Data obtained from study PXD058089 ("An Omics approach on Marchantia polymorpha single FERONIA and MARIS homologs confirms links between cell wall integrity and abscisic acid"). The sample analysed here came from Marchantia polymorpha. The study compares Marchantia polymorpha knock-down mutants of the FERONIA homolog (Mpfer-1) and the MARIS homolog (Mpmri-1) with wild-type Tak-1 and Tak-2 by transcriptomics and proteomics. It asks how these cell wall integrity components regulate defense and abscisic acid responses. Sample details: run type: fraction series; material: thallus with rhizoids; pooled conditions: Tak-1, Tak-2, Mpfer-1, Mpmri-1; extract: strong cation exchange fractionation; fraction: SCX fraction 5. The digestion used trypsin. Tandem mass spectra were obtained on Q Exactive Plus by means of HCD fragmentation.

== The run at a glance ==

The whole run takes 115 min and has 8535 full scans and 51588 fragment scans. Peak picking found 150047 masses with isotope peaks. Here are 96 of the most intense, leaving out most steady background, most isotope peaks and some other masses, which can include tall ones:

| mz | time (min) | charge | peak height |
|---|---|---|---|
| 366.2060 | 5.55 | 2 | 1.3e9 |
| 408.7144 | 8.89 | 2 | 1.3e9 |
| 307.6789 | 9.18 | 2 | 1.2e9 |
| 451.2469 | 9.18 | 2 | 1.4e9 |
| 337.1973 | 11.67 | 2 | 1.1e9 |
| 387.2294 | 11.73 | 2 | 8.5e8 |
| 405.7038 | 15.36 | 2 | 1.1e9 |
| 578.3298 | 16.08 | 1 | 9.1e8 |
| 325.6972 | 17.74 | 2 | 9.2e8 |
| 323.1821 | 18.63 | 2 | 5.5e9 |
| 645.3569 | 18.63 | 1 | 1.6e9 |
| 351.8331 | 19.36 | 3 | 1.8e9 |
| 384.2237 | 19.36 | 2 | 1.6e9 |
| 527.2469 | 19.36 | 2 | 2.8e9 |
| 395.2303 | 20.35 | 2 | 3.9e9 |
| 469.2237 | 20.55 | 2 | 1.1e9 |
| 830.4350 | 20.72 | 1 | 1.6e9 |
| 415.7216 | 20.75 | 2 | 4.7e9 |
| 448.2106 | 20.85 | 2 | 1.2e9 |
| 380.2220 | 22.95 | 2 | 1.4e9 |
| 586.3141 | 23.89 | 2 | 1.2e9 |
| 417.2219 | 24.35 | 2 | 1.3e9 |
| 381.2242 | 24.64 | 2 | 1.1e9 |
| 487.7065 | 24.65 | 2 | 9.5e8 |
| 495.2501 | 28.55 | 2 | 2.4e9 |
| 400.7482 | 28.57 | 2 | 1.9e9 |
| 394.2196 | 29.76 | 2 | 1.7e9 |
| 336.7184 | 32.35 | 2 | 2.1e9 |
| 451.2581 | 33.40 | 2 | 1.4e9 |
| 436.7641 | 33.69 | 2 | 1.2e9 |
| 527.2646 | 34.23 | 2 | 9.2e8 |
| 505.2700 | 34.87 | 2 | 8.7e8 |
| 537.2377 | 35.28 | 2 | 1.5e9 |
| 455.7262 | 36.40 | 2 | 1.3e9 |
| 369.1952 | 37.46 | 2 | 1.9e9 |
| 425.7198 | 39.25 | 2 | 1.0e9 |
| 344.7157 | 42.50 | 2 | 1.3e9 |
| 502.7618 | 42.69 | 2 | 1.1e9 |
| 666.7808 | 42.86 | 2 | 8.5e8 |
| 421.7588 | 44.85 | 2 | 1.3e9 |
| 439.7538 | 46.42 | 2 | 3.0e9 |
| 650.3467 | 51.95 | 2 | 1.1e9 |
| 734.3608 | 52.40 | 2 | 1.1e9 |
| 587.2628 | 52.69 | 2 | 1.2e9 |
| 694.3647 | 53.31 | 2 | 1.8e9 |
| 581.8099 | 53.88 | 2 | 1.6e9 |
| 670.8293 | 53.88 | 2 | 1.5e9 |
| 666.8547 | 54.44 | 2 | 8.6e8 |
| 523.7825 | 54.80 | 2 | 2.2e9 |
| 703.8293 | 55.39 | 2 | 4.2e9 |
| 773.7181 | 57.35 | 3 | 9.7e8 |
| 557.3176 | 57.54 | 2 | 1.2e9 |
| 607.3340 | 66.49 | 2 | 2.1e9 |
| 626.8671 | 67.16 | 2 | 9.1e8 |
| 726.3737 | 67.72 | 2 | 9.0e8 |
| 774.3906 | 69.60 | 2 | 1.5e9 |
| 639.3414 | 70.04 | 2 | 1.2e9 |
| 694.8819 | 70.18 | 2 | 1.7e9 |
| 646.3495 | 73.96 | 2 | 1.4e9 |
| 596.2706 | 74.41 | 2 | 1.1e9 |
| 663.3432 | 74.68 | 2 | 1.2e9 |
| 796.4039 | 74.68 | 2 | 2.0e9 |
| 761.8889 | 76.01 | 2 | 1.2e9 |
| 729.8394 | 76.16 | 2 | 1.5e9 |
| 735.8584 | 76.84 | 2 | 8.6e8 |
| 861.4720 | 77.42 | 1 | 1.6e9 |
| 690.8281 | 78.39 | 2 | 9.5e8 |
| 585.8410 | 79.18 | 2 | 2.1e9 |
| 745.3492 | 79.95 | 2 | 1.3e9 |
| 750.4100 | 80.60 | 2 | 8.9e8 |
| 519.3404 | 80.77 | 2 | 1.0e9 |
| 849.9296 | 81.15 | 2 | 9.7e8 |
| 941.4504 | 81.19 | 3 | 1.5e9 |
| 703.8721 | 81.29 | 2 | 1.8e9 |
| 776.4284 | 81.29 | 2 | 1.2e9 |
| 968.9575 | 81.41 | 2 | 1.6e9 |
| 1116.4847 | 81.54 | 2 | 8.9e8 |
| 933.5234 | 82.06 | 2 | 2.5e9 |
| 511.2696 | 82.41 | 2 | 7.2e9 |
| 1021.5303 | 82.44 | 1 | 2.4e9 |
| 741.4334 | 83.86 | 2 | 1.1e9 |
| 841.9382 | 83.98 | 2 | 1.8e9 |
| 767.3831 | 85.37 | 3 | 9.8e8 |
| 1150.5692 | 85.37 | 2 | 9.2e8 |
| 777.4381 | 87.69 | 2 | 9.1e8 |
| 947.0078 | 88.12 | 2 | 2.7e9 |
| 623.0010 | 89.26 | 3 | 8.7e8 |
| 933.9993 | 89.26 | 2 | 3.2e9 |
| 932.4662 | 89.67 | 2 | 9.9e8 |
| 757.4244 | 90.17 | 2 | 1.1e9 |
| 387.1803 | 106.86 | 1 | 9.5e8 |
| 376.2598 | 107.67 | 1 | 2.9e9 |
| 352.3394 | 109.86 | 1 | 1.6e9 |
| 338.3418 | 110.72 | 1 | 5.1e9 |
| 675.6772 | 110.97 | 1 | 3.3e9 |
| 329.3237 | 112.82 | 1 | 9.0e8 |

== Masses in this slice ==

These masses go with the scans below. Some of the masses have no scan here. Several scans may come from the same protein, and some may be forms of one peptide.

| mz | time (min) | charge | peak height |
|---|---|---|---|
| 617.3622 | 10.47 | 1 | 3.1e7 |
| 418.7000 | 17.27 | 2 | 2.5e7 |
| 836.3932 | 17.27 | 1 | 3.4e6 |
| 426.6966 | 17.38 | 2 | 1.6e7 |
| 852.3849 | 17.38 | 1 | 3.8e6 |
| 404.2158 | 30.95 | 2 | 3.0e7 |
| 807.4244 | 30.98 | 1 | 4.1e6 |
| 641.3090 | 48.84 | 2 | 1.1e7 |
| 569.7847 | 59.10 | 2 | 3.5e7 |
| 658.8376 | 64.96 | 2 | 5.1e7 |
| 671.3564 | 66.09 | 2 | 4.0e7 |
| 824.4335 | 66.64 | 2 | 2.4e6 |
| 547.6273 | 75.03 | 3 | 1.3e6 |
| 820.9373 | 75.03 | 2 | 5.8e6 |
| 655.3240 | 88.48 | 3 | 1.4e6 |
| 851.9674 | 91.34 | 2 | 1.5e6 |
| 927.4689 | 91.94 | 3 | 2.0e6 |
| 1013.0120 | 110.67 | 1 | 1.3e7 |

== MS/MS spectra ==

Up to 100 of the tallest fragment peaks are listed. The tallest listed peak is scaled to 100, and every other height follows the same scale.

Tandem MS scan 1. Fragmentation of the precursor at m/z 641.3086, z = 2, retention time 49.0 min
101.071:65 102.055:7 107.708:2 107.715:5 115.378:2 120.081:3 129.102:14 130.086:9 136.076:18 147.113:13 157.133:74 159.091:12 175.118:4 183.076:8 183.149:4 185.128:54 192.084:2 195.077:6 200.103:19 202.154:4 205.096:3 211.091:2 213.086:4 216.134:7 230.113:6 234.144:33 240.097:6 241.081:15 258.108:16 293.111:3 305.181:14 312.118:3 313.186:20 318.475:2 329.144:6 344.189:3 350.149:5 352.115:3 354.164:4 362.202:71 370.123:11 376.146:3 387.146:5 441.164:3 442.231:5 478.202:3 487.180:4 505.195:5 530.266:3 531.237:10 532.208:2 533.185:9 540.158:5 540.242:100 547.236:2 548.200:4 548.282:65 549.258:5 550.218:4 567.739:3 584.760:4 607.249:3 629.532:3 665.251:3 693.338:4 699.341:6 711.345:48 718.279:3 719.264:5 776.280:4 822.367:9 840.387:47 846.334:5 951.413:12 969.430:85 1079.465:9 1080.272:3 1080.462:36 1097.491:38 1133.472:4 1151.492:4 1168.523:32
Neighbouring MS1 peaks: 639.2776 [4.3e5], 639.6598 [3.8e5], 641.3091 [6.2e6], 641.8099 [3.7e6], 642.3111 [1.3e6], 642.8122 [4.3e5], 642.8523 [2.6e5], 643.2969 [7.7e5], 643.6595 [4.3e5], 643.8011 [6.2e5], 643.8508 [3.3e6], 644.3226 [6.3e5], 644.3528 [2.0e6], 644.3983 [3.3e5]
Peaks accounted for:
  101.071 imm. Q
  102.055 imm. E
  129.102 y1-H2O
  130.086 y1-NH3
  136.076 imm. Y
  147.113 y1
  157.133 a2
  159.091 imm. W
  185.128 b2
  200.103 int AQ
  216.134 y2-H2O
  230.113 int QE-CO
  234.144 y2
  240.097 int QE-H2O
  258.108 int QE
  293.111 int EY
  305.181 y3
  313.186 b3
  329.144 int AQE
  344.189 y4-H2O
  350.149 int YW
  362.202 y4
  442.231 b4
  530.266 y5-H2O
  540.242 y9-H2O++
  548.282 y5
  693.338 y6-H2O
  711.345 y6
  840.387 y7
  951.413 y8-H2O
  969.430 y8
  1080.462 y9-NH3
  1097.491 y9
  1151.492 y10-NH3
  1168.523 y10
Best match: LAQEEYWGASK
Estimated confidence: almost certain

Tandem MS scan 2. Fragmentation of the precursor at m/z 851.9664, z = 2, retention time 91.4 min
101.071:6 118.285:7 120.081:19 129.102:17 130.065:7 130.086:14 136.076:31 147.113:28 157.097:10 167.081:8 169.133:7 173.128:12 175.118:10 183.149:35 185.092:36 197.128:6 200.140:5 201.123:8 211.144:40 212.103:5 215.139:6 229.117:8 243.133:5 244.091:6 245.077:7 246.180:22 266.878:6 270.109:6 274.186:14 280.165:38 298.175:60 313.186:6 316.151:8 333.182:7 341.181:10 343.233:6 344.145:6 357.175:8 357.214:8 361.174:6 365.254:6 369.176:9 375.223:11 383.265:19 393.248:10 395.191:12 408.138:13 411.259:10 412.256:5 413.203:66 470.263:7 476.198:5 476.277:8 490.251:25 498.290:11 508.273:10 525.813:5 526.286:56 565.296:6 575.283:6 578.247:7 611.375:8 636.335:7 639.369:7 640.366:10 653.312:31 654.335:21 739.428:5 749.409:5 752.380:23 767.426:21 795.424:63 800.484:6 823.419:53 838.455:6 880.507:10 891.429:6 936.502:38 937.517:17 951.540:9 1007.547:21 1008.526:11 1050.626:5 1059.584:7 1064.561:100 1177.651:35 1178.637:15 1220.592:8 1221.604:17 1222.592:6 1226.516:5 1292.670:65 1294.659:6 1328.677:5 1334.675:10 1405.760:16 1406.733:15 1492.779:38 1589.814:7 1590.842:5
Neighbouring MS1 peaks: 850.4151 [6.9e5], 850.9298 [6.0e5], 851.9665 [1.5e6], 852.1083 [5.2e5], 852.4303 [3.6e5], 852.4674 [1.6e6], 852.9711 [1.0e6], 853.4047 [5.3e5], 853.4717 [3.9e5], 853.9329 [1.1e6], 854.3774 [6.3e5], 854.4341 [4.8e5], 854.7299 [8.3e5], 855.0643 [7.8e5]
Peaks accounted for:
  129.102 y1-H2O
  130.086 y1-NH3
  136.076 imm. Y
  147.113 y1
  157.097 int PS-CO
  167.081 int PS-H2O
  173.128 int SI-CO
  183.149 a2
  185.092 int PS
  201.123 int SI
  211.144 b2
  229.117 int ID
  245.077 int DE
  246.180 y2
  280.165 b3-H2O
  298.175 b3
  313.186 int GAIA
  316.151 int SID
  344.145 int DEV
  357.175 int DLGA
  357.214 y3-H2O
  375.223 y3
  383.265 a4
  393.248 b4-H2O
  408.138 int YDE
  411.259 b4
  413.203 int PSID
  490.251 y4
  498.290 a5
  508.273 b5-H2O
  526.286 b5
  611.375 a6
  639.369 b6
  653.312 y5
  739.428 a8
  752.380 y6
  767.426 b8
  795.424 y15++
  823.419 y7
  880.507 b9
  936.502 y8
  951.540 b10
  1007.547 y9
  1050.626 b11
  1064.561 y10
  1177.651 y11
  1292.670 y12
  1405.760 y13
  1492.779 y14
Best match: IPSIDLGAIAVYDEVK
Estimated confidence: almost certain

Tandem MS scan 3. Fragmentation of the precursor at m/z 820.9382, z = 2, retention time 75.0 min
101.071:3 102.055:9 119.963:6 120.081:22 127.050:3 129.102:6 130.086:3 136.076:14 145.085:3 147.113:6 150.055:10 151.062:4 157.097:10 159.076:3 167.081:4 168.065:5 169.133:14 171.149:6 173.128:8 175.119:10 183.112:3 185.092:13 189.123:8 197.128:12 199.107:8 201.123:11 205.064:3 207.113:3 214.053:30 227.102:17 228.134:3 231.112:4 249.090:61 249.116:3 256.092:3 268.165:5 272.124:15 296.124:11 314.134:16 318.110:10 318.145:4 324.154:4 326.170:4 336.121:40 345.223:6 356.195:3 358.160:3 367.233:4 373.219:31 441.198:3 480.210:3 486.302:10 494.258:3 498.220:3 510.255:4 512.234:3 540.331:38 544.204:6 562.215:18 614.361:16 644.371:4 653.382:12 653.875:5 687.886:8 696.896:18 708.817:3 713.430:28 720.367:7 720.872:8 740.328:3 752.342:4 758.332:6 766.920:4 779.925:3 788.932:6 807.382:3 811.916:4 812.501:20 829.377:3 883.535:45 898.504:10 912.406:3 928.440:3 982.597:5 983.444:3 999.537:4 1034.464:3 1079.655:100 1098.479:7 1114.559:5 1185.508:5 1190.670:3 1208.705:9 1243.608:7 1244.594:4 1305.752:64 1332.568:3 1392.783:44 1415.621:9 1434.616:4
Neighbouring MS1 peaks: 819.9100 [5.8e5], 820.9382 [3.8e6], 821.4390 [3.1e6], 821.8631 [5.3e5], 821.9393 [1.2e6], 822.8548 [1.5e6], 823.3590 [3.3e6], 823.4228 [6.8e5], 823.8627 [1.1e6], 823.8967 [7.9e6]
Peaks accounted for:
  101.071 imm. Q
  102.055 imm. E
  169.133 int PV-CO
  175.119 y1
  185.092 b2-CH4SO
  197.128 int PV
  199.107 int PT
  227.102 int PE
  228.134 int VQ
  249.090 b2
  268.165 int PVA
  272.124 b3-CH4SO
  296.124 int SPE-H2O
  314.134 int SPE
  318.110 b3-H2O
  324.154 int PEP
  326.170 int EPV
  336.121 b3
  356.195 y3-NH3
  367.233 int PVAV
  373.219 y3
  486.302 y4
  494.258 int PEPVA
  498.220 b5-CH4SO
  540.331 y10++
  544.204 b5-H2O
  562.215 b5
  614.361 y5
  644.371 y12-H2O++
  653.382 y12++
  687.886 y13-H2O++
  696.896 y13++
  713.430 y6
  740.328 b7-H2O
  758.332 b7
  788.932 prec-CH4SO++
  812.501 y7
  829.377 b8
  883.535 y8
  928.440 b9
  982.597 y9
  1079.655 y10
  1208.705 y11
  1305.752 y12
  1392.783 y13
Best match: TM(ox)SPEPVAVVQLPTR
Estimated confidence: almost certain

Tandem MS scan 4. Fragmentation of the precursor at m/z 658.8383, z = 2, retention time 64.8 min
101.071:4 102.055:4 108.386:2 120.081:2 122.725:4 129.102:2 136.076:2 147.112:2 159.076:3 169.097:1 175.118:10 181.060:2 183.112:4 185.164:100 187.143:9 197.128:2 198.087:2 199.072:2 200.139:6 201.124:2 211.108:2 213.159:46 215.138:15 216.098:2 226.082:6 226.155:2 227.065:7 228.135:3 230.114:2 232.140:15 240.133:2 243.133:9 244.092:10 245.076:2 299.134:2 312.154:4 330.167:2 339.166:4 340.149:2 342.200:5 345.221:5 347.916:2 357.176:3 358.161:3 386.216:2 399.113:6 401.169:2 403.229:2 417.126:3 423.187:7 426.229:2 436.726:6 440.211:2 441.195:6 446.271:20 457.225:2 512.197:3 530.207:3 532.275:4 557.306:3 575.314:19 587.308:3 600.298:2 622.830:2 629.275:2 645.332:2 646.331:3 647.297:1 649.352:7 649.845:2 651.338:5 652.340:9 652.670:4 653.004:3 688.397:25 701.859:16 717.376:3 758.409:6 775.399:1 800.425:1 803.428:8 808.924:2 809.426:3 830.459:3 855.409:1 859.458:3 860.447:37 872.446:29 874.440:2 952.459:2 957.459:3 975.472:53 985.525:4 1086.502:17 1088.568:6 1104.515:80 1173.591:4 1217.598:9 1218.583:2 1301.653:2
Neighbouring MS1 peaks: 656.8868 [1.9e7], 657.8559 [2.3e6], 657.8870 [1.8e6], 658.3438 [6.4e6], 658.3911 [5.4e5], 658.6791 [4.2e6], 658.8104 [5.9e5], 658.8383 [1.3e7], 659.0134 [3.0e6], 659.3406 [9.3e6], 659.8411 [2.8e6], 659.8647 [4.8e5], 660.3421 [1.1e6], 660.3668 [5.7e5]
Peaks accounted for:
  102.055 imm. E
  175.118 y1
  185.164 a2
  187.143 int TI-CO
  197.128 int TI-H2O
  213.159 b2
  215.138 int TI
  227.065 int ED-H2O
  232.140 y2
  243.133 int LE
  245.076 int ED
  340.149 int LED-H2O
  342.200 b3
  345.221 y3
  358.161 int LED
  401.169 int DGDL
  417.126 int EDGD
  446.271 y4
  457.225 b4
  557.306 y5-H2O
  575.314 y5
  600.298 y11-H2O++
  629.275 b6
  688.397 y6
  803.428 y7
  860.447 y8
  957.459 y9-H2O
  975.472 y9
  1086.502 y10-H2O
  1104.515 y10
  1217.598 y11
Best match: VLEDGDLETIGR
Estimated confidence: almost certain
Looks chimeric with: QDITITGASTLPKDEVER/3 at m/z 658.35, with b2 244.092, b3 357.176, y3 403.229, y4 532.275, y5 647.297, y7 872.446, y8 985.525

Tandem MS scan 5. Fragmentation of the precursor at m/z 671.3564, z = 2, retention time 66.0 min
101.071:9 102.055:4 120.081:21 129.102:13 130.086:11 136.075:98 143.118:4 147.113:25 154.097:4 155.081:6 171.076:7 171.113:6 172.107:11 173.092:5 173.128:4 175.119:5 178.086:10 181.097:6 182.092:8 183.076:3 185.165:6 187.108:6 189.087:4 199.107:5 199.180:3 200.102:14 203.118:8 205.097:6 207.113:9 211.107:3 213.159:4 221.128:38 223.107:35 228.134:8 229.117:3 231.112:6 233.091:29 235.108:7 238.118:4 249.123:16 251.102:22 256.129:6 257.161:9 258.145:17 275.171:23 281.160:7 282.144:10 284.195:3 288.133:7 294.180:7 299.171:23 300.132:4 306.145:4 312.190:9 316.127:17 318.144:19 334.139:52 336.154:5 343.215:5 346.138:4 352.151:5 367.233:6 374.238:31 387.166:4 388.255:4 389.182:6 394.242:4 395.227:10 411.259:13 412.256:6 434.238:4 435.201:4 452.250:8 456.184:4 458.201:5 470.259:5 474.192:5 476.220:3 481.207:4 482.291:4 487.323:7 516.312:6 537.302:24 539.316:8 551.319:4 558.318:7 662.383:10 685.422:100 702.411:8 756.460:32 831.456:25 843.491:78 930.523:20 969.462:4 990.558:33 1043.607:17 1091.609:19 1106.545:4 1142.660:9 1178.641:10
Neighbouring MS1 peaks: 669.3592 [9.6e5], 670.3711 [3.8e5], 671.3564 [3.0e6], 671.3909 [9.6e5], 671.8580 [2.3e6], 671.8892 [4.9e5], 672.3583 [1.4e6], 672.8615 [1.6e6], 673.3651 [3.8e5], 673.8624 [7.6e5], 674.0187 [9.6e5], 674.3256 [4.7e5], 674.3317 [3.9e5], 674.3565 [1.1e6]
Peaks accounted for:
  101.071 imm. Q
  120.081 imm. F
  129.102 y1-H2O
  130.086 y1-NH3
  136.075 imm. Y
  147.113 y1
  171.076 int ST-H2O
  171.113 int PT-CO
  181.097 int PT-H2O
  185.165 int IV-CO
  189.087 int ST
  199.107 int PT
  207.113 int FS-CO
  213.159 int IV
  221.128 int TF-CO
  223.107 a2
  228.134 int VQ
  231.112 int TF-H2O
  233.091 b2-H2O
  235.108 int FS
  238.118 int SAP-H2O
  249.123 int TF
  251.102 b2
  256.129 int SAP
  257.161 y2-H2O
  258.145 y2-NH3
  275.171 y2
  288.133 int FSA-H2O
  294.180 int PTI-H2O
  306.145 int FSA
  312.190 int PTI
  318.144 int STF-H2O
  334.139 b3-H2O
  336.154 int STF
  343.215 y6++
  352.151 b3
  374.238 y3
  411.259 int PTIV
  481.207 b4-H2O
  487.323 y4
  537.302 y10-H2O++
  539.316 int PTIVQ
  685.422 y6
  756.460 y7
  843.491 y8
  990.558 y9
  1091.609 y10
  1178.641 y11
Best match: YSTFSAPTIVQK
Estimated confidence: almost certain
Looks chimeric with: QAVLVESVQQIK/2 at m/z 671.39, with b2 200.102, b3 299.171, y3 388.255, b4 412.256, y4 516.312, y6 702.411, y7 831.456, y8 930.523, y9 1043.607

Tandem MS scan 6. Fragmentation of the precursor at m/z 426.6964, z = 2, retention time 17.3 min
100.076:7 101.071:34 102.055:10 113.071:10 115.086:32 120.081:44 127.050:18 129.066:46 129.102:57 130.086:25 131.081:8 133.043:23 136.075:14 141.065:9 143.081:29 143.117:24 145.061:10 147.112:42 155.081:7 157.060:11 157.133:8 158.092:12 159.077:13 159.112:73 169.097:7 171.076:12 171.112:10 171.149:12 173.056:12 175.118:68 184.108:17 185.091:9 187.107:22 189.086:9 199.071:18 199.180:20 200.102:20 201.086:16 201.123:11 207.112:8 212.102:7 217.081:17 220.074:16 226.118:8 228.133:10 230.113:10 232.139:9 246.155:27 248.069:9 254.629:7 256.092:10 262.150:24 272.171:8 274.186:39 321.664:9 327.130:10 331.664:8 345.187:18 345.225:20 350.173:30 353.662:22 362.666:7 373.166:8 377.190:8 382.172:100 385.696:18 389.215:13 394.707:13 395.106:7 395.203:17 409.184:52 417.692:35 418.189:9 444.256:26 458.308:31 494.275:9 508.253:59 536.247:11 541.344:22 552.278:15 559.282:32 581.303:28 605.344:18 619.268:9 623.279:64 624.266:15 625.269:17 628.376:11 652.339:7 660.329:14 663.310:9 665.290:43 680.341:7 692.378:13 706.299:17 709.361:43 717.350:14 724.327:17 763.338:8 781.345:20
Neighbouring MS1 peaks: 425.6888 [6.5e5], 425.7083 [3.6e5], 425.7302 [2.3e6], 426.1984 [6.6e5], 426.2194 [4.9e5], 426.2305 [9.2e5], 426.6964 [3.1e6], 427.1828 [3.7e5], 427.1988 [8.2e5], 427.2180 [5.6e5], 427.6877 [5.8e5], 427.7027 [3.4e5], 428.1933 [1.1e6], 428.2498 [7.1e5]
Peaks accounted for:
  101.071 a2
  129.066 b2
  158.092 y1-NH3
  175.118 y1
  212.102 b3-H2O
  230.113 b3
  254.629 y4++
  262.150 y2
  327.130 b4-H2O
  345.187 y3-CH4SO
  353.662 y6-H2O++
  362.666 y6++
  382.172 y7-H2O++
  409.184 y3
  417.692 prec-H2O++
  444.256 y4-CH4SO
  508.253 y4
  559.282 y5-CH4SO
  623.279 y5
  660.329 y6-CH4SO
  717.350 y7-CH4SO
  724.327 y6
  763.338 y7-H2O
  781.345 y7
Best match: AGTDVM(ox)SR
Estimated confidence: almost certain

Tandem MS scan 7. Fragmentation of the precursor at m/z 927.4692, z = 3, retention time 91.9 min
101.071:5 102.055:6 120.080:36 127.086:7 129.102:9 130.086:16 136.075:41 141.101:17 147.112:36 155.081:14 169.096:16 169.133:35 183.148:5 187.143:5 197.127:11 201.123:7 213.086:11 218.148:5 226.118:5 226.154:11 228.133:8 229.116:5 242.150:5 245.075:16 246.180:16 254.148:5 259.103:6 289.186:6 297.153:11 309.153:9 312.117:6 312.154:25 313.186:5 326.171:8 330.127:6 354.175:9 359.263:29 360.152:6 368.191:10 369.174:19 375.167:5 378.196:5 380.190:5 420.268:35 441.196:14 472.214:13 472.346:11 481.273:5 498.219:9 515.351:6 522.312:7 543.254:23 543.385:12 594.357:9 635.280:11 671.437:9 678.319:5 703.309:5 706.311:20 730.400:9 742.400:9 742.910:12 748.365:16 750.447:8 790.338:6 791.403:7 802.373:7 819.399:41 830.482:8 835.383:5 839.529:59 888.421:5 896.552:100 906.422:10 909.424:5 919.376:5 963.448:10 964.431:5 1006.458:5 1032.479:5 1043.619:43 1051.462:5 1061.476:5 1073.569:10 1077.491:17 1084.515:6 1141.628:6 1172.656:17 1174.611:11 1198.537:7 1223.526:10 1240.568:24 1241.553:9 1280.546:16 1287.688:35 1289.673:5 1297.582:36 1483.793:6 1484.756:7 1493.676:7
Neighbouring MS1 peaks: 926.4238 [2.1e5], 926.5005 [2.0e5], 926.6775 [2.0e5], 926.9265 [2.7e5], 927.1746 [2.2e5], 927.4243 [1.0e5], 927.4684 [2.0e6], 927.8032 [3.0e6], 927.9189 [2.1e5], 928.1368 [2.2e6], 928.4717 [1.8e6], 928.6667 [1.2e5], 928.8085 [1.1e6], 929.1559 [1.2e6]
Peaks accounted for:
  101.071 imm. Q
  102.055 imm. E
  120.080 imm. F
  127.086 int GP-CO
  129.102 y1-H2O
  130.086 y1-NH3
  136.075 imm. Y
  141.101 a2
  147.112 y1
  155.081 int GP
  169.096 b2
  169.133 int PV-CO
  197.127 int PV
  201.123 int LS
  226.118 int GPA
  245.075 int DE
  246.180 y2
  254.148 int GPV
  259.103 int SGN
  297.153 int PAQ
  309.153 int PPN
  312.154 int PVD
  313.186 int QAI
  354.175 int GPAQ
  359.263 y3
  368.191 int PAQA
  369.174 int GPVD
  375.167 int PNY
  380.190 b4
  420.268 y8++
  441.196 int PVDE
  472.214 int PPNY
  472.346 y4
  481.273 int PAQAI
  522.312 y10++
  543.254 b5
  543.385 y5
  594.357 int PAQAIL
  635.280 int PPNYY
  671.437 y6
  678.319 a6
  706.311 b6
  742.400 y14++
  748.365 int PPNYYL
  791.403 a7
  802.373 b7-NH3
  819.399 b7
  839.529 y8
  888.421 b8-H2O
  896.552 y9
  906.422 b8
  963.448 b9
  1043.619 y10
  1077.491 b10
  1172.656 y11
  1223.526 b11-NH3
  1240.568 b11
  1280.546 b12-NH3
  1287.688 y12
  1297.582 b12
  1483.793 y14
  1493.676 b14
Best match: APPNYYLSGNYGPVDEFGPAQAILVK
Estimated confidence: almost certain

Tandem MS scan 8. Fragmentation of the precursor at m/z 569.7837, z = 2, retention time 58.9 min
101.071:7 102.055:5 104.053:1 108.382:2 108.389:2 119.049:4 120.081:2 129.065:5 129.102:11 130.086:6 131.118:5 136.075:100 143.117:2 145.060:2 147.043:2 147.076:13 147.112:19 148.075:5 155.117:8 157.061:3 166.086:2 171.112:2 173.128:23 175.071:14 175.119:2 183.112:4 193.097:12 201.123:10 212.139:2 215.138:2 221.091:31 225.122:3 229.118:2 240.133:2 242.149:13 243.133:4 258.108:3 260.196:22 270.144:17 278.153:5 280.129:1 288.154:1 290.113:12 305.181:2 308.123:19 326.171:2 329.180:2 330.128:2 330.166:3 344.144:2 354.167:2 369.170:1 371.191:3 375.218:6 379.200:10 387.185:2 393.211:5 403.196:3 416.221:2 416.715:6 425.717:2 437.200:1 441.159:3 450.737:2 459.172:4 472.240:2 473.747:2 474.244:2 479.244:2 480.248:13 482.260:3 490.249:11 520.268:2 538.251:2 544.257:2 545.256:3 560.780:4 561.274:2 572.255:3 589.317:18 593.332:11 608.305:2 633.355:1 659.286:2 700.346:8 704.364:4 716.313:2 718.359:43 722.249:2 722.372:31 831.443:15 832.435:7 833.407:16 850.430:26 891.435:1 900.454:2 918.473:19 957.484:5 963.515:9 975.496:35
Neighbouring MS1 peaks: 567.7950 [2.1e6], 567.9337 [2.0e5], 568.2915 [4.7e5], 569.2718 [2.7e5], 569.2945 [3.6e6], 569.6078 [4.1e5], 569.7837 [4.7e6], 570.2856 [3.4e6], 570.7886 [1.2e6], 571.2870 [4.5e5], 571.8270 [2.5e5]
Peaks accounted for:
  102.055 imm. E
  129.102 y1-H2O
  130.086 y1-NH3
  136.075 imm. Y
  145.060 int GS
  147.112 y1
  173.128 int SI-CO
  183.112 int SI-H2O
  193.097 a2
  201.123 int SI
  215.138 int IE-CO
  221.091 b2
  225.122 int IE-H2O
  229.118 int EV
  243.133 int IE
  260.196 y2
  280.129 a3
  290.113 b3-H2O
  308.123 b3
  330.128 int VDD
  330.166 int SIE
  344.144 int EVD
  375.218 y3
  387.185 int GSIE
  403.196 b4-H2O
  416.221 y7++
  450.737 y8-H2O++
  459.172 int EVDD
  472.240 y4-H2O
  479.244 y9-H2O++
  490.249 y4
  560.780 prec-H2O++
  561.274 prec-NH3++
  589.317 y5
  700.346 y6-H2O
  718.359 y6
  831.443 y7
  918.473 y8
  957.484 y9-H2O
  975.496 y9
Best match: YGSIEVDDLK
Estimated confidence: almost certain
Looks chimeric with: SSLQELTTMK/2 at m/z 569.29, with b2 175.071, y2 278.153, b3 288.154, y3 379.200, y4 480.248, b5 545.256, y5 593.332, y6 722.372, y7 850.430, y8 963.515

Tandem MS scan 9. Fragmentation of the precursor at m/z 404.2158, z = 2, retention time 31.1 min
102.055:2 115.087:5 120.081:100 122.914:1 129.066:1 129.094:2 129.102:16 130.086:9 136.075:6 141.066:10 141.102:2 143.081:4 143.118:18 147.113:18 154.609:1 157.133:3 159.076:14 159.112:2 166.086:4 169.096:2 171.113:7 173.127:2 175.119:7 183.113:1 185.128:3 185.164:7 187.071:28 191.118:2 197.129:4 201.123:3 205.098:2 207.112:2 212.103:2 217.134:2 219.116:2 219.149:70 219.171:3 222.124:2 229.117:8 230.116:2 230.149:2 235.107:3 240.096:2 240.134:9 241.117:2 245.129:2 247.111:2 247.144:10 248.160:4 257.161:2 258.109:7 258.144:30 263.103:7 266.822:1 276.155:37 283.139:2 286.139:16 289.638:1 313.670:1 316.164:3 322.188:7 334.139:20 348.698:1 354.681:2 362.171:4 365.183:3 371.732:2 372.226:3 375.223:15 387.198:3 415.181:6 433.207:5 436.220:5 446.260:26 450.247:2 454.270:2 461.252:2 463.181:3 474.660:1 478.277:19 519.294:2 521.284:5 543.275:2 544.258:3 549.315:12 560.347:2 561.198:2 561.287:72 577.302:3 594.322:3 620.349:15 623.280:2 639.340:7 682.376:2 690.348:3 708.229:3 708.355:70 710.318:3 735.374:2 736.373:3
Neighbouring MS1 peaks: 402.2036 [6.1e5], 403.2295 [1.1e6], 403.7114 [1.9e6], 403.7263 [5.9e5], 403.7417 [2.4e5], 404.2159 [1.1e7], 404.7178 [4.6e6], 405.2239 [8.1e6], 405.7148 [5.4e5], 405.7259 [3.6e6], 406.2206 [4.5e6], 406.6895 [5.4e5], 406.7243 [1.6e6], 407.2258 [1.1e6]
Peaks accounted for:
  102.055 imm. E
  120.081 imm. F
  129.102 y1-H2O
  130.086 y1-NH3
  143.118 int AV-CO
  147.113 y1
  159.076 int DA-CO
  171.113 int AV
  187.071 int DA
  201.123 int VE-CO
  219.149 a2
  229.117 int VE
  235.107 int FD-CO
  247.144 b2
  258.144 y2-H2O
  263.103 int FD
  276.155 y2
  286.139 int DAV
  334.139 int FDA
  354.681 y6++
  362.171 b3
  375.223 y3
  415.181 int DAVE
  433.207 b4
  446.260 y4
  543.275 y5-H2O
  544.258 y5-NH3
  561.287 y5
  690.348 y6-H2O
  708.355 y6
Best match: VFDAVEK
Estimated confidence: almost certain

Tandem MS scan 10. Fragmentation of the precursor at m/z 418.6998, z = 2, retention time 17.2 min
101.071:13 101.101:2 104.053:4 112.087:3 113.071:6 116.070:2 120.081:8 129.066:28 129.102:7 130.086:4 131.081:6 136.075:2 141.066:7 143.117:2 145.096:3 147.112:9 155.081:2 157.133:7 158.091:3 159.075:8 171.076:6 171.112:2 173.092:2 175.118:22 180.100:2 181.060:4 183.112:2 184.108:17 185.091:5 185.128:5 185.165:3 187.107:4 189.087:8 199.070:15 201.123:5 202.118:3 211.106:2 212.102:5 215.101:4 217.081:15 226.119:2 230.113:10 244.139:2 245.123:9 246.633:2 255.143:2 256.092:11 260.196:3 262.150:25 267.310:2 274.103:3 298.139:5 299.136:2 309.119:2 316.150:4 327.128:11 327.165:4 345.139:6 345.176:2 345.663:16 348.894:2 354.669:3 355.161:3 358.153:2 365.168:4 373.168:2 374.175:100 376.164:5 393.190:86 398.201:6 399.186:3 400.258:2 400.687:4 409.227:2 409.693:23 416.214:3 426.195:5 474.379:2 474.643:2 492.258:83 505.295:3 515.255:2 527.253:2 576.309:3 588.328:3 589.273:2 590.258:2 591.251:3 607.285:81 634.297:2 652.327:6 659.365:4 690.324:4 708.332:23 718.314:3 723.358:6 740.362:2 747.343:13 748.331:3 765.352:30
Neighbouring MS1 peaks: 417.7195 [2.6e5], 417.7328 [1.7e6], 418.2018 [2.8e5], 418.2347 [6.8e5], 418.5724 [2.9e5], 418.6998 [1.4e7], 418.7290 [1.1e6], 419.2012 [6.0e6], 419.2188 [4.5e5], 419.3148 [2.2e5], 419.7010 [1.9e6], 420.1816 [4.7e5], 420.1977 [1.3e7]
Compared with scan 6, the neutral mass is about 15.99 Da lighter. Recurring here: that scan's b2, b3, y1 and y2. Shifted by that mass, divided by the ion's charge: that scan's y3 to 393.190, y4 to 492.258, y4++ to 246.633, y5 to 607.285, y6 to 708.332.
Peaks accounted for:
  101.071 a2
  104.053 imm. M
  112.087 imm. R-NH3
  129.066 b2
  131.081 int GT-CO
  141.066 int GT-H2O
  158.091 y1-NH3
  159.075 int GT
  175.118 y1
  187.107 int DV-CO
  189.087 int TD-CO
  199.070 int TD-H2O
  202.118 a3
  212.102 b3-H2O
  215.101 int DV
  217.081 int TD
  230.113 b3
  244.139 y2-H2O
  245.123 y2-NH3
  246.633 y4++
  256.092 int GTD-H2O
  262.150 y2
  274.103 int GTD
  298.139 int TDV-H2O
  316.150 int TDV
  327.128 b4-H2O
  345.139 b4
  345.663 y6-H2O++
  354.669 y6++
  373.168 int GTDV
  374.175 y7-H2O++
  376.164 y3-NH3
  393.190 y3
  409.693 prec-H2O++
  426.195 b5-H2O
  492.258 y4
  589.273 y5-H2O
  590.258 y5-NH3
  607.285 y5
  690.324 y6-H2O
  708.332 y6
  747.343 y7-H2O
  748.331 y7-NH3
  765.352 y7
Best match: AGTDVMSR
Estimated confidence: almost certain

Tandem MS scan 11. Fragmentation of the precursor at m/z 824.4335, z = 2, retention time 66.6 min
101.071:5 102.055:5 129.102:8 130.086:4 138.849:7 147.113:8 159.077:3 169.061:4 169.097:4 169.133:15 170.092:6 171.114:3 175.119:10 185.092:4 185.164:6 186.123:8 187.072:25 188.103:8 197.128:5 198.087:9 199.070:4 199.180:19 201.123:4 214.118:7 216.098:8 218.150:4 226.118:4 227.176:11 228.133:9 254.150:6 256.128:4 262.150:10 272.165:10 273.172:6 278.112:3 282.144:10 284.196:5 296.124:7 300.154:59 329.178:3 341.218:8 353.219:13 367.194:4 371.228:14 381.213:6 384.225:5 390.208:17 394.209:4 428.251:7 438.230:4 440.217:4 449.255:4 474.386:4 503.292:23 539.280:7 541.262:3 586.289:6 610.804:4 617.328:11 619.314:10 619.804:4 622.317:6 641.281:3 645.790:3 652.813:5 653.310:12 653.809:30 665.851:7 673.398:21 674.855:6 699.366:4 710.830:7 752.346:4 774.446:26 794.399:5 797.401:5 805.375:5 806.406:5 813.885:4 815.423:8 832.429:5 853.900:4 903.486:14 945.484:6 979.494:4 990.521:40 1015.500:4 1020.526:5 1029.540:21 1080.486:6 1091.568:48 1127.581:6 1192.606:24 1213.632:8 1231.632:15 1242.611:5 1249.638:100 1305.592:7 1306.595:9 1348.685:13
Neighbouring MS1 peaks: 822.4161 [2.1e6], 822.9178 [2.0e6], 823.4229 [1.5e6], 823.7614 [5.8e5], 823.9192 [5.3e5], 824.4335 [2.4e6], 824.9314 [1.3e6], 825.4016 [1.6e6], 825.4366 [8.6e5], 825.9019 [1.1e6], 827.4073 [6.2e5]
Peaks accounted for:
  101.071 imm. Q
  102.055 a1
  159.077 a2
  169.061 b2-H2O
  171.114 int GL
  175.119 y1
  187.072 b2
  188.103 int QS-CO
  198.087 int QS-H2O
  199.180 int II-CO
  216.098 int QS
  227.176 int II
  262.150 y2
  282.144 b3-H2O
  284.196 int GII
  300.154 b3
  371.228 int LVGT
  381.213 b4-H2O
  390.208 y3
  438.230 b5-H2O
  503.292 y4
  539.280 b6-H2O
  665.851 y13-H2O++
  673.398 y6
  674.855 y13++
  774.446 y7
  815.423 prec-H2O++
  903.486 y8
  990.521 y9
  1091.568 y10
  1192.606 y11
  1231.632 y12-H2O
  1249.638 y12
Best match: EGLVGTTSETGIIQSR
Estimated confidence: almost certain

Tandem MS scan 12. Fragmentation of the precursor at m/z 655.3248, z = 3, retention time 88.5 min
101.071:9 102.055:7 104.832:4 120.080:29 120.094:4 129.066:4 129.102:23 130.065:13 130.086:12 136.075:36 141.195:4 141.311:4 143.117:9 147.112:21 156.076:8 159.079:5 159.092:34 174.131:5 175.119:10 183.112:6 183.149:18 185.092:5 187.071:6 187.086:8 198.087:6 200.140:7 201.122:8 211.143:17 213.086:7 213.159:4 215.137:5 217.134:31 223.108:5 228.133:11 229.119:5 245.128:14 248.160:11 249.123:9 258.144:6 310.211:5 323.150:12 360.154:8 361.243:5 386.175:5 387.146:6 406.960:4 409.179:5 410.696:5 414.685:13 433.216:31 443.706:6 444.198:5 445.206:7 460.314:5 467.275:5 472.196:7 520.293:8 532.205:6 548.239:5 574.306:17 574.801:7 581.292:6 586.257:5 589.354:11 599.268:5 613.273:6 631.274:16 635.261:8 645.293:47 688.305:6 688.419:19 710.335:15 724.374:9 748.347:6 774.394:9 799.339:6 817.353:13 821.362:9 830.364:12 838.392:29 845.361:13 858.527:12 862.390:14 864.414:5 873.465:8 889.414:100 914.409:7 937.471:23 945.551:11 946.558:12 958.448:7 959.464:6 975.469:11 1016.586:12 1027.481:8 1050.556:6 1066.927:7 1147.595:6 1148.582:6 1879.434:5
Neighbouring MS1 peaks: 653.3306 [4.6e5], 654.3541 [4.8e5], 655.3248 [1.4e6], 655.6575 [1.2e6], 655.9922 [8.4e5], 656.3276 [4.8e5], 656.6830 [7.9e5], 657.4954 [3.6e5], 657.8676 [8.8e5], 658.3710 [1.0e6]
Peaks accounted for:
  101.071 imm. Q
  102.055 imm. E
  129.102 a2
  130.086 y1-NH3
  147.112 y1
  159.092 imm. W
  310.211 int PLV
  387.146 b4
  410.696 y7-H2O++
  574.306 y10++
  581.292 y5
  613.273 b6-H2O
  631.274 b6
  710.335 y6
  774.394 y7-CH4SO
  799.339 b7-H2O
  817.353 b7
  821.362 y7-NH3
  838.392 y7
  873.465 y8-CH4SO
  914.409 b8
  937.471 y8
  1027.481 b9
  1050.556 y9
  1147.595 y10
Best match: VGDDLMWPLVQEM(ox)STVK
Estimated confidence: almost certain

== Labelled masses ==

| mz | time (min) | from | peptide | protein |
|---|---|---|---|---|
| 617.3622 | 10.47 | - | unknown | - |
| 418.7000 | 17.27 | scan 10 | AGTDVMSR | Senescence domain-containing protein (A0A176VEW2) |
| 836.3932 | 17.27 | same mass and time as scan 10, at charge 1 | AGTDVMSR | Senescence domain-containing protein (A0A176VEW2) |
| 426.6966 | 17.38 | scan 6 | AGTDVM(ox)SR | Senescence domain-containing protein (A0A176VEW2) |
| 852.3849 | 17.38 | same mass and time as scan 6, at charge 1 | AGTDVM(ox)SR | Senescence domain-containing protein (A0A176VEW2) |
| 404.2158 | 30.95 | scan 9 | VFDAVEK | Senescence domain-containing protein (A0A176VEW2) |
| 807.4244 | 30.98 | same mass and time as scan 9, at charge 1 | VFDAVEK | Senescence domain-containing protein (A0A176VEW2) |
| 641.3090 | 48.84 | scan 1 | LAQEEYWGASK | carotenoid 9,10-dioxygenase (A0A176WMU8) |
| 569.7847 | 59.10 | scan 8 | YGSIEVDDLK | carotenoid 9,10-dioxygenase (A0A176WMU8) |
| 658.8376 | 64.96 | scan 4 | VLEDGDLETIGR | carotenoid 9,10-dioxygenase (A0A176WMU8) |
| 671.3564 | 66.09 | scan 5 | YSTFSAPTIVQK | Senescence domain-containing protein (A0A176VEW2) |
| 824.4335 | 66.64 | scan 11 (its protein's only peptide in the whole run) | EGLVGTTSETGIIQSR | Uncharacterized protein (A0A176VVK0) (rests on one peptide) |
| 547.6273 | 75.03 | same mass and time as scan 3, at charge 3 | TM(ox)SPEPVAVVQLPTR | carotenoid 9,10-dioxygenase (A0A176WMU8) |
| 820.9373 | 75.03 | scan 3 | TM(ox)SPEPVAVVQLPTR | carotenoid 9,10-dioxygenase (A0A176WMU8) |
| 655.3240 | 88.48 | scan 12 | VGDDLMWPLVQEM(ox)STVK | Senescence domain-containing protein (A0A176VEW2) |
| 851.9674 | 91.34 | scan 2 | IPSIDLGAIAVYDEVK | carotenoid 9,10-dioxygenase (A0A176WMU8) |
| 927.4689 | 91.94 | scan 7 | APPNYYLSGNYGPVDEFGPAQAILVK | carotenoid 9,10-dioxygenase (A0A176WMU8) |
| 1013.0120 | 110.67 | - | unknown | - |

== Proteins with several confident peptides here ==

- Scans 1, 2, 3, 4, 7 and 8: 6 peptides of carotenoid 9,10-dioxygenase (AXG93_4875s1080, A0A176WMU8). These scans cover residues 17-26, 61-86, 207-217, 279-290, 437-452 and 589-603 of its 638 residues.
- Scans 5, 6, 9, 10 and 12: 4 peptides of Senescence domain-containing protein (AXG93_2062s1380, A0A176VEW2). These scans cover residues 158-174, 246-257 and 431-445 of its 519 residues.